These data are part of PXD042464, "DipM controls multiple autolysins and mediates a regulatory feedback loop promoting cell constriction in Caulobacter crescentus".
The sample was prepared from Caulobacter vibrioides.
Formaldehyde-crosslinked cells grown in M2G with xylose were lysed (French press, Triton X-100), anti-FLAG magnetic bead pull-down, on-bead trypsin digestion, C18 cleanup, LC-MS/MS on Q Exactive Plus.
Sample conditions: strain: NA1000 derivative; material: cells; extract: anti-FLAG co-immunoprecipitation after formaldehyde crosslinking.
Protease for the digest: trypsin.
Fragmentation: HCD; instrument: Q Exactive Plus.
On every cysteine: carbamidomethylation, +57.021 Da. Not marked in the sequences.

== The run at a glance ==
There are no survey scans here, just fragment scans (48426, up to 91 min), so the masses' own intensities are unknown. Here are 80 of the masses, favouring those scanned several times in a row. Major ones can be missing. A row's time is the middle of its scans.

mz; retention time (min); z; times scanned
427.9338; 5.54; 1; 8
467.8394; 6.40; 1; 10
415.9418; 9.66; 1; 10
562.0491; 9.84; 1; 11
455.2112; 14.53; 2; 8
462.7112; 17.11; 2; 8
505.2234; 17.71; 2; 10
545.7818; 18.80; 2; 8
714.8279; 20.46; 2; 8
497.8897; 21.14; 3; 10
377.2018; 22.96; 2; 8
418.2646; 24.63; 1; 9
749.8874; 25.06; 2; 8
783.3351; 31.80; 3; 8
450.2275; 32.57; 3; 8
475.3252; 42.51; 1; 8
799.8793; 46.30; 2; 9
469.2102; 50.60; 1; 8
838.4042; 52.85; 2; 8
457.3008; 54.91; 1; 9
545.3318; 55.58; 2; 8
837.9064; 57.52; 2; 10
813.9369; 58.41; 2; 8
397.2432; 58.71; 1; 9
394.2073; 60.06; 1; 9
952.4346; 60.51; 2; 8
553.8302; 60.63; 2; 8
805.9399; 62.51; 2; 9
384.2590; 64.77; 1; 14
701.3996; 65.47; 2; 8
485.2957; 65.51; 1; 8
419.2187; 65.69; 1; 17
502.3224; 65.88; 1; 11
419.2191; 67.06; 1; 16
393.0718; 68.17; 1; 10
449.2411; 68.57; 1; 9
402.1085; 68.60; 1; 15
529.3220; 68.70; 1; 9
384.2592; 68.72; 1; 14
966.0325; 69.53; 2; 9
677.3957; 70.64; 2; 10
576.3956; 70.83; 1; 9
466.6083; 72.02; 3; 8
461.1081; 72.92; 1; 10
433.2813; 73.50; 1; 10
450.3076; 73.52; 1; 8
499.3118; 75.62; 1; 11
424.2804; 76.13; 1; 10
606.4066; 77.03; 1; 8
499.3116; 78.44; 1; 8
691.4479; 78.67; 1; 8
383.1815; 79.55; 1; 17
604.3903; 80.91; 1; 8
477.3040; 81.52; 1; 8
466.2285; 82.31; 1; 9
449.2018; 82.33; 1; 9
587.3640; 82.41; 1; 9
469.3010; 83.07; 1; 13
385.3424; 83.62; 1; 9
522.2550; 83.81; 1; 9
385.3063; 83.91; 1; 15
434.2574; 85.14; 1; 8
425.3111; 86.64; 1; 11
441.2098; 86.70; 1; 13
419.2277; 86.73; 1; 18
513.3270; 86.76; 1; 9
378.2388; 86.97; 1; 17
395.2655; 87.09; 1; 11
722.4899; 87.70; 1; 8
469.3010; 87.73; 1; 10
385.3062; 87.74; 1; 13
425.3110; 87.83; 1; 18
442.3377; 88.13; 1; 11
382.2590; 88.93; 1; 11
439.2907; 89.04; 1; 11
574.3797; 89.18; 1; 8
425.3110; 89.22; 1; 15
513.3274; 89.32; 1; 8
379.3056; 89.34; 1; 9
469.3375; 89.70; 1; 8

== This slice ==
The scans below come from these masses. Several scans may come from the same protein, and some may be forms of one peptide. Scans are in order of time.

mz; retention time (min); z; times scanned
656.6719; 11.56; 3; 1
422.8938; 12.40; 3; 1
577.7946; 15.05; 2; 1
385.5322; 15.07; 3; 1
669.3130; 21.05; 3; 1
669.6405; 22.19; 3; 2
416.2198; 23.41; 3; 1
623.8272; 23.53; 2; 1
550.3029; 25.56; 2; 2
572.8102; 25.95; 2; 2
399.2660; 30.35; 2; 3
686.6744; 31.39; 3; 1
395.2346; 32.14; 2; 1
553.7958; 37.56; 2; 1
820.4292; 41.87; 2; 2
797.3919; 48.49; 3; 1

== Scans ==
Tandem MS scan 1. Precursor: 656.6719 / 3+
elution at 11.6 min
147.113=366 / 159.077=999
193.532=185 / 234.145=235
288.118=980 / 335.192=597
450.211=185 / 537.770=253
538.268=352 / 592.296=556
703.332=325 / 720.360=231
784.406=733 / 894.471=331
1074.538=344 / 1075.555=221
Annotation: y1 (147.11) | b2 (159.08) | y2 (234.15) | b3 (288.12) | y3 (335.19) | y4 (450.21) | y10^2 (537.77) | b5 (538.27) | y6 (592.30) | y7-NH3 (703.33) | y7 (720.36) | y14^2 (784.41) | b8 (894.47) | y10 (1074.54)
Best match: SAELHDKLPEKQAADTSK (confidence 99%)
From: propionyl-CoA carboxylase (CCNA_02261, A0A0H3CA85)

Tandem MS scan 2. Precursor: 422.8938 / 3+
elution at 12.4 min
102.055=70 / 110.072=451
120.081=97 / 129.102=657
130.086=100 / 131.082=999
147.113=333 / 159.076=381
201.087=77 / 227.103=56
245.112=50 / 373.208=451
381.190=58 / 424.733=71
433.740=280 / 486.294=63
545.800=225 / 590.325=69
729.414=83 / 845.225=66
Relative to scan 1, this peptide measures about 701.33 Da lighter. The peaks in common include scan 1's b2 and y1. Moved by the same mass, divided by the ion's charge: that scan's y10 to 373.21 (y3 here), y14^2 to 433.74 (y7^2 here).
Annotation: E immonium (102.06) | H immonium (110.07) | y1-H2O (129.10) | y1-NH3 (130.09) | a2 (131.08) | y1 (147.11) | b2 (159.08) | AE internal (201.09) | PE internal (227.10) | y3 (373.21) | HDK internal (381.19) | y7-H2O^2 (424.73) | y7^2 (433.74) | y4 (486.29) | y9-H2O^2 (545.80) | y10^2 (590.33) | y6 (729.41)
Best match: SAELHDKLPEK (confidence 99%)
From: propionyl-CoA carboxylase (CCNA_02261, A0A0H3CA85)

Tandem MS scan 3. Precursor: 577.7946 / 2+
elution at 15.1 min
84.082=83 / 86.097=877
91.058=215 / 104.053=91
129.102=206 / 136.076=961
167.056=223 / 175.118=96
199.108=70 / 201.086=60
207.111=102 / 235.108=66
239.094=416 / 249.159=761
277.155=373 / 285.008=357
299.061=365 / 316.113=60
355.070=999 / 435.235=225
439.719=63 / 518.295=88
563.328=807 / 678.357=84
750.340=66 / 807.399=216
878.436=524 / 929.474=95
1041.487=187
Annotation: K-NH3 immonium (84.08) | L/I immonium (86.10) | y1-H2O (129.10) | Y immonium (136.08) | AE internal (201.09) | YA-CO internal (207.11) | YA internal (235.11) | a2 (249.16) | b2 (277.16) | AED internal (316.11) | y7^2 (439.72) | y4 (563.33) | y5 (678.36) | y6 (807.40) | y7 (878.44)
Best match: IYAEDPYRK (confidence 99%)
From: propionyl-CoA carboxylase (CCNA_02261, A0A0H3CA85)

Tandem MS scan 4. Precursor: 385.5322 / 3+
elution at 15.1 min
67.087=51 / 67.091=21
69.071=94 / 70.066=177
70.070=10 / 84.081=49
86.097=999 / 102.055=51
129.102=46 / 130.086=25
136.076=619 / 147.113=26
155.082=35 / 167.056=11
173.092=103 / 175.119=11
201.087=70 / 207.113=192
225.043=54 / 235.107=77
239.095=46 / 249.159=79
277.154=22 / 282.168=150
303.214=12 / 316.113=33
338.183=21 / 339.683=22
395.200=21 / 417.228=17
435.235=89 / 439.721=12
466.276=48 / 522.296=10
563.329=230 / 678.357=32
The same neutral mass as scan 3, in a different charge state and at about the same time. Recurring here: scan 3's b2, y4, y5 and y7^2.
Annotation: P immonium (70.07) | K-NH3 immonium (84.08) | L/I immonium (86.10) | E immonium (102.06) | y1-H2O (129.10) | y1-NH3 (130.09) | Y immonium (136.08) | y1 (147.11) | AE-CO internal (173.09) | AE internal (201.09) | YA-CO internal (207.11) | YA internal (235.11) | a2 (249.16) | b2 (277.15) | y4^2 (282.17) | y2 (303.21) | AED internal (316.11) | y5^2 (339.68) | y6-H2O^2 (395.20) | y7^2 (439.72) | y3 (466.28) | y4 (563.33) | y5 (678.36)
Best match: IYAEDPYRK (confidence 99%)
From: propionyl-CoA carboxylase (CCNA_02261, A0A0H3CA85)

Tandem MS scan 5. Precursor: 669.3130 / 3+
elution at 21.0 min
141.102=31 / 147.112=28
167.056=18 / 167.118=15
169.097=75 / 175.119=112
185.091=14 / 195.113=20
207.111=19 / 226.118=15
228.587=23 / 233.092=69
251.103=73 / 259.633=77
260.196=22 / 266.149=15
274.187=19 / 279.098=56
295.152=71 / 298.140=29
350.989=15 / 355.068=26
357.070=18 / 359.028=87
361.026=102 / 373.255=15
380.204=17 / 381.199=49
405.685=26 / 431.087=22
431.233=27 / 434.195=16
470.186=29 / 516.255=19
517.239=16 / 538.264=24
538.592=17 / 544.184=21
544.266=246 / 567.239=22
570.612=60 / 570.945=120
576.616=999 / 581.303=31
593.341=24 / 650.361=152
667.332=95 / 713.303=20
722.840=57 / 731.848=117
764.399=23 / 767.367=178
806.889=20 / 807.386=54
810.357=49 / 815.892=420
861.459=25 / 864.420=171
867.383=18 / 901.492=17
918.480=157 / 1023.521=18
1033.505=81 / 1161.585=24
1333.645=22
Annotation: PA-CO internal (141.10) | PP-CO internal (167.12) | PA internal (169.10) | y1 (175.12) | PP internal (195.11) | a2 (251.10) | PPA internal (266.15) | y2 (274.19) | b2 (279.10) | PAE internal (298.14) | y3 (373.26) | y8^2 (431.23) | PAEGD internal (470.19) | y16^3 (544.27) | PPAEGD internal (567.24) | y17^3 (576.62) | y11^2 (581.30) | y5 (593.34) | y6 (650.36) | y13^2 (667.33) | y14-H2O^2 (722.84) | y14^2 (731.85) | y7 (764.40) | y15^2 (767.37) | y16-H2O^2 (806.89) | y16-NH3^2 (807.39) | y16^2 (815.89) | y8 (861.46) | y17^2 (864.42) | y9 (918.48) | y10 (1033.51) | y13 (1333.65)
Best match: YDPPAEGDKDGPNGGYVVR (confidence 99%)
From: propionyl-CoA carboxylase (CCNA_02261, A0A0H3CA85)

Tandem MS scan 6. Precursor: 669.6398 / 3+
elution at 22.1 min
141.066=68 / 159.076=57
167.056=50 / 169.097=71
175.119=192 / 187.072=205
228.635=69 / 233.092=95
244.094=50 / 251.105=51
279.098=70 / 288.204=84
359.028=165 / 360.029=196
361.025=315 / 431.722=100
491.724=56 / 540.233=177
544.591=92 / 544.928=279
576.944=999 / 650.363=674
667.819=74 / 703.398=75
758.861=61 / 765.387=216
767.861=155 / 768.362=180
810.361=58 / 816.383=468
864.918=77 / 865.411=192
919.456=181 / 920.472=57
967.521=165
Relative to scan 5, this peptide measures about 0.98 Da heavier. The peaks in common include that scan's b2, y1 and y6. Moved by the same mass, divided by the ion's charge: that scan's y7 to 765.39, y8^2 to 431.72, y9 to 919.46, y13^2 to 667.82, y15^2 to 767.86.
Annotation: y1 (175.12) | a2 (251.11) | b2 (279.10) | y8^2 (431.72) | y16^3 (544.59) | y17^3 (576.94) | y6 (650.36) | y13^2 (667.82) | y15-H2O^2 (758.86) | y7 (765.39) | y15^2 (767.86) | y15^2 iso1 (768.36) | y16^2 (816.38) | y17^2 (864.92) | y9 (919.46)
Best match: YDPPAEGDKDGPN(deam)GGYVVR (confidence 99%)
From: propionyl-CoA carboxylase (CCNA_02261, A0A0H3CA85)

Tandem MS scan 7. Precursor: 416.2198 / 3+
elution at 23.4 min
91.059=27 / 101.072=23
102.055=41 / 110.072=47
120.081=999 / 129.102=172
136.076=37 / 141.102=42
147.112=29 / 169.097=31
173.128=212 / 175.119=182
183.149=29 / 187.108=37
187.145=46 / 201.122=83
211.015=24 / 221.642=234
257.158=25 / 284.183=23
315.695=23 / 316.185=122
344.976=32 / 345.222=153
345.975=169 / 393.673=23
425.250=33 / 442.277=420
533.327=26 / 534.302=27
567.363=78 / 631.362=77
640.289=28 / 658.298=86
Annotation: E immonium (102.06) | F immonium (120.08) | PA-CO internal (141.10) | PA internal (169.10) | y1 (175.12) | y4^2 (221.64) | y2-NH3 (257.16) | y3 (345.22) | y4-NH3 (425.25) | y4 (442.28) | b6-H2O (640.29) | b6 (658.30)
Best match: KDVEEGFPAVR (confidence 90%)
From: propionyl-CoA carboxylase (CCNA_02261, A0A0H3CA85)

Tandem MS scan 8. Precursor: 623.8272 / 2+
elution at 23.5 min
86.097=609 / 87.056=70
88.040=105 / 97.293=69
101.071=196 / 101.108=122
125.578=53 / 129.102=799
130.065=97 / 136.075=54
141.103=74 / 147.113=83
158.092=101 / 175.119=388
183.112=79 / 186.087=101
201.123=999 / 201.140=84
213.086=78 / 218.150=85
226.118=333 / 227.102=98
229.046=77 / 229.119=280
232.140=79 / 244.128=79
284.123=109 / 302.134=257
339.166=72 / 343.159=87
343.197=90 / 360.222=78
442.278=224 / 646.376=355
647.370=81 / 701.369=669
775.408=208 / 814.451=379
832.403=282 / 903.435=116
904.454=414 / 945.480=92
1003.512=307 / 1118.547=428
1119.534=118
Annotation: D immonium (88.04) | a1 (101.11) | y1-NH3 (158.09) | y1 (175.12) | b2-H2O (226.12) | b2-NH3 (227.10) | b2 (244.13) | b3 (343.20) | y4 (442.28) | y6 (646.38) | y7 (775.41) | y8 (904.45) | y9 (1003.51) | y10 (1118.55)
Best match: KDVEEGFPAVR (confidence 99%)
From: propionyl-CoA carboxylase (CCNA_02261, A0A0H3CA85)

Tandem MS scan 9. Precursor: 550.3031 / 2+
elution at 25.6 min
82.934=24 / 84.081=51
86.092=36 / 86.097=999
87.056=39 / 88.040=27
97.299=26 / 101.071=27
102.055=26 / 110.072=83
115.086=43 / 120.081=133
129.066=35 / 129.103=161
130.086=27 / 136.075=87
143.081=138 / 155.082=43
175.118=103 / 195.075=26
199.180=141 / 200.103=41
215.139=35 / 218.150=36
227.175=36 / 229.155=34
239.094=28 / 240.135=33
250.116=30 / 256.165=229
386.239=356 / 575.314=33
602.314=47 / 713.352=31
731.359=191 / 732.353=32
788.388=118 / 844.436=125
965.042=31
Annotation: K-NH3 immonium (84.08) | L/I immonium (86.10) | D immonium (88.04) | E immonium (102.06) | a2 (115.09) | y1-H2O (129.10) | y1-NH3 (130.09) | b2 (143.08) | LL-CO internal (199.18) | y2 (218.15) | LL internal (227.18) | PAA internal (240.14) | b3 (256.17) | y4 (386.24) | y6 (602.31) | y7-H2O (713.35) | y7 (731.36) | y8 (844.44)
Best match: AALLETDPAAK (confidence 99%)
From: Bifunctional uridylyltransferase/uridylyl-removing enzyme (glnD, B8GWX0)

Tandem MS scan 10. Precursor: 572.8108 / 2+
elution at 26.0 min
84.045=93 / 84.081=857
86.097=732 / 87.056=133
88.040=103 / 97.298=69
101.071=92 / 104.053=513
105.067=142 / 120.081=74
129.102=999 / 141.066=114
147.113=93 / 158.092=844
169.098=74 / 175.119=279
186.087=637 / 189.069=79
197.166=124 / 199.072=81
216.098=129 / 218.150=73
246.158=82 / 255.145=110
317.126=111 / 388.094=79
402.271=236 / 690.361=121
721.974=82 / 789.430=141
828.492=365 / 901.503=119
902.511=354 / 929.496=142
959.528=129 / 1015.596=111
Annotation: Q-NH3 immonium (84.05) | K-NH3 immonium (84.08) | L/I immonium (86.10) | a1 (87.06) | Q immonium (101.07) | M immonium (104.05) | y1-H2O (129.10) | y1 (147.11) | a2 (158.09) | b2 (186.09) | MG internal (189.07) | y2 (218.15) | b3 (317.13) | y4 (402.27) | y9 (828.49) | y10 (959.53)
Best match: NAMGAQAVALAK (confidence 90%)
From: propionyl-CoA carboxylase (CCNA_02261, A0A0H3CA85)

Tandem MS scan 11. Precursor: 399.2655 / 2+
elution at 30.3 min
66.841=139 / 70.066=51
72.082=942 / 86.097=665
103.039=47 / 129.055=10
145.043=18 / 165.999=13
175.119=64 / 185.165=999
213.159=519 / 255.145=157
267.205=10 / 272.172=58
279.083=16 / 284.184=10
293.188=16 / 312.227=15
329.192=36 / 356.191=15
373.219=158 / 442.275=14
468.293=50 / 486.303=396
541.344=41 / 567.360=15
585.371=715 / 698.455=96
Annotation: P immonium (70.07) | V immonium (72.08) | L/I immonium (86.10) | y1 (175.12) | a2 (185.17) | b2 (213.16) | y2-NH3 (255.15) | y2 (272.17) | y5-H2O^2 (284.18) | y5^2 (293.19) | b3 (312.23) | y3-NH3 (356.19) | y3 (373.22) | y4-H2O (468.29) | y4 (486.30) | y5-H2O (567.36) | y5 (585.37) | y6 (698.46)
Best match: VLVLTPR (confidence 99%)
From: propionyl-CoA carboxylase (CCNA_02261, A0A0H3CA85)

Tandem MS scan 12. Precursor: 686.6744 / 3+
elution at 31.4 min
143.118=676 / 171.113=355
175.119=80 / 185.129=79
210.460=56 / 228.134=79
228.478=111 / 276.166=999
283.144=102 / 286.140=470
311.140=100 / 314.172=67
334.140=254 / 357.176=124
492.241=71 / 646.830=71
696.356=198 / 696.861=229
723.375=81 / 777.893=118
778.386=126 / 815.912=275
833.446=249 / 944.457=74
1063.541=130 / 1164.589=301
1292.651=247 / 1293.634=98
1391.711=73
Annotation: a2 (143.12) | b2 (171.11) | y1 (175.12) | VQ internal (228.13) | y2 (276.17) | FY-CO internal (283.14) | b3 (286.14) | FY internal (311.14) | DAF internal (334.14) | b4 (357.18) | y4 (492.24) | y12^2 (646.83) | y13^2 (696.36) | y13^2 iso1 (696.86) | y14^2 (777.89) | y8 (833.45) | y17^2 (944.46) | y10 (1063.54) | y11 (1164.59) | y12 (1292.65) | y13 (1391.71)
Best match: AVDAFYVQTTEGGKVTDTR (confidence 99%)
From: Bifunctional uridylyltransferase/uridylyl-removing enzyme (glnD, B8GWX0)

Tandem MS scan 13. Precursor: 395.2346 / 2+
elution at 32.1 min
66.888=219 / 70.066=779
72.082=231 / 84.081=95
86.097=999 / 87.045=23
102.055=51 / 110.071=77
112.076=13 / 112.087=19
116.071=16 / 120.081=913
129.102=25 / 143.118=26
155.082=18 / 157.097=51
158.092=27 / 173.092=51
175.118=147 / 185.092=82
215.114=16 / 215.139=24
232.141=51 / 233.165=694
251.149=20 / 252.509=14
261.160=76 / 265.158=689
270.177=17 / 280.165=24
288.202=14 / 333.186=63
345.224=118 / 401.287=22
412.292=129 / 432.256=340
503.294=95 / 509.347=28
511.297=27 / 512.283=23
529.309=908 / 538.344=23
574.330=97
Annotation: P immonium (70.07) | L/I immonium (86.10) | R-NH3 immonium (112.09) | F immonium (120.08) | PS-CO internal (157.10) | y1-NH3 (158.09) | y1 (175.12) | PS internal (185.09) | y2-NH3 (215.11) | y2 (232.14) | a2 (233.17) | b2 (261.16) | y5^2 (265.16) | y3 (345.22) | y4 (432.26) | y5-H2O (511.30) | y5-NH3 (512.28) | y5 (529.31)
Best match: FLPSIGR (confidence 99%)
From: propionyl-CoA carboxylase (CCNA_02261, A0A0H3CA85)
Probably co-isolated: KAVLPVAGLGTR, 3+, precursor 394.58. Ions: y3 (333.19) | b4 (412.29) | y5 (503.29) | b5 (509.35) | y6 (574.33)

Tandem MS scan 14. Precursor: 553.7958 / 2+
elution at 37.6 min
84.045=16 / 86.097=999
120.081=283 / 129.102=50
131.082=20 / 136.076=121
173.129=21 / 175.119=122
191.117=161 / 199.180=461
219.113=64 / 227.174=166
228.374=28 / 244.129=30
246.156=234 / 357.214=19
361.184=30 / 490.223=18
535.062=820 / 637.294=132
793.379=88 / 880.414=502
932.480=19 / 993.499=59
Annotation: E-H2O immonium (84.05) | L/I immonium (86.10) | F immonium (120.08) | y1 (175.12) | a2 (199.18) | b2 (227.17) | SGV internal (244.13) | y2 (246.16) | LSGV internal (357.21) | y3 (361.18) | y4 (490.22) | y5 (637.29) | y7 (793.38) | y8 (880.41) | b9 (932.48) | y9 (993.50)
Best match: ILSGVFEDAR (confidence 99%)
From: Chorismate synthase (aroC, B8H3W7)

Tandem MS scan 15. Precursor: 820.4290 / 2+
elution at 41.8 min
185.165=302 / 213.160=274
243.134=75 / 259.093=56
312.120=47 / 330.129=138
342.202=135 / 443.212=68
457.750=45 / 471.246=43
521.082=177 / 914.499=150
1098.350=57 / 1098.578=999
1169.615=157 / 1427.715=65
Annotation: a2 (185.17) | b2 (213.16) | IE internal (243.13) | EE internal (259.09) | EEA-H2O internal (312.12) | EEA internal (330.13) | b3 (342.20) | IEEA internal (443.21) | y8^2 (457.75) | b4 (471.25) | y8 (914.50) | y10 (1098.58) | y11 (1169.62)
Best match: VIEEAPSPLLDEATR (confidence 90%)
From: propionyl-CoA carboxylase (CCNA_02261, A0A0H3CA85)

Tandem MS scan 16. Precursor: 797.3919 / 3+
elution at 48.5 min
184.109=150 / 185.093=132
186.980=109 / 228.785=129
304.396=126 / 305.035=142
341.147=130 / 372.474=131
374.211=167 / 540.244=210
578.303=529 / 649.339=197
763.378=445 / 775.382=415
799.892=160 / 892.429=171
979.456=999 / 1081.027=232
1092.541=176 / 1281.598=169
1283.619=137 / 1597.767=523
Annotation: b4-NH3 (341.15) | y3 (374.21) | b6-NH3 (540.24) | y5 (578.30) | y6 (649.34) | y7 (763.38) | b8-H2O (775.38) | y8 (892.43) | y9 (979.46) | y21^2 (1081.03) | y10 (1092.54) | b13-NH3 (1281.60) | y15 (1597.77)
Best match: QTGAQAVHPGFGFLSENAGFAQR (confidence 90%)
From: propionyl-CoA carboxylase (CCNA_02261, A0A0H3CA85)

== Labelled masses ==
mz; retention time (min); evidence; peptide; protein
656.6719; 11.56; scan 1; SAELHDKLPEKQAADTSK; propionyl-CoA carboxylase (A0A0H3CA85)
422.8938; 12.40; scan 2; SAELHDKLPEK; propionyl-CoA carboxylase (A0A0H3CA85)
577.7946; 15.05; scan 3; IYAEDPYRK; propionyl-CoA carboxylase (A0A0H3CA85)
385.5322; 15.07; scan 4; IYAEDPYRK; propionyl-CoA carboxylase (A0A0H3CA85)
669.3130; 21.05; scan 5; YDPPAEGDKDGPNGGYVVR; propionyl-CoA carboxylase (A0A0H3CA85)
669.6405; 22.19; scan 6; YDPPAEGDKDGPN(deam)GGYVVR; propionyl-CoA carboxylase (A0A0H3CA85)
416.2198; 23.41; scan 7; KDVEEGFPAVR; propionyl-CoA carboxylase (A0A0H3CA85)
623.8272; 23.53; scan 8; KDVEEGFPAVR; propionyl-CoA carboxylase (A0A0H3CA85)
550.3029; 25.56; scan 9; AALLETDPAAK; glnD
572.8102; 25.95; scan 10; NAMGAQAVALAK; propionyl-CoA carboxylase (A0A0H3CA85)
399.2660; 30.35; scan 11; VLVLTPR; propionyl-CoA carboxylase (A0A0H3CA85)
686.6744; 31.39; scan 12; AVDAFYVQTTEGGKVTDTR; glnD
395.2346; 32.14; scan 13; FLPSIGR; propionyl-CoA carboxylase (A0A0H3CA85)
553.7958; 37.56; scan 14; ILSGVFEDAR; aroC
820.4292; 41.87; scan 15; VIEEAPSPLLDEATR; propionyl-CoA carboxylase (A0A0H3CA85)
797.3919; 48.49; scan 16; QTGAQAVHPGFGFLSENAGFAQR; propionyl-CoA carboxylase (A0A0H3CA85)

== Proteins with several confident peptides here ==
- Scans 1, 2, 3, 4, 5, 6, 7, 8, 10, 11, 13, 15 and 16: 10 peptides of propionyl-CoA carboxylase (CCNA_02261, A0A0H3CA85). These scans cover residues 72-94, 175-185, 238-264, 339-354, 358-376 and 577-601 of its 669 residues.
- Scans 9 and 12: 2 peptides of Bifunctional uridylyltransferase/uridylyl-removing enzyme (glnD, B8GWX0). These scans cover residues 678-688 and 886-904 of its 940 residues.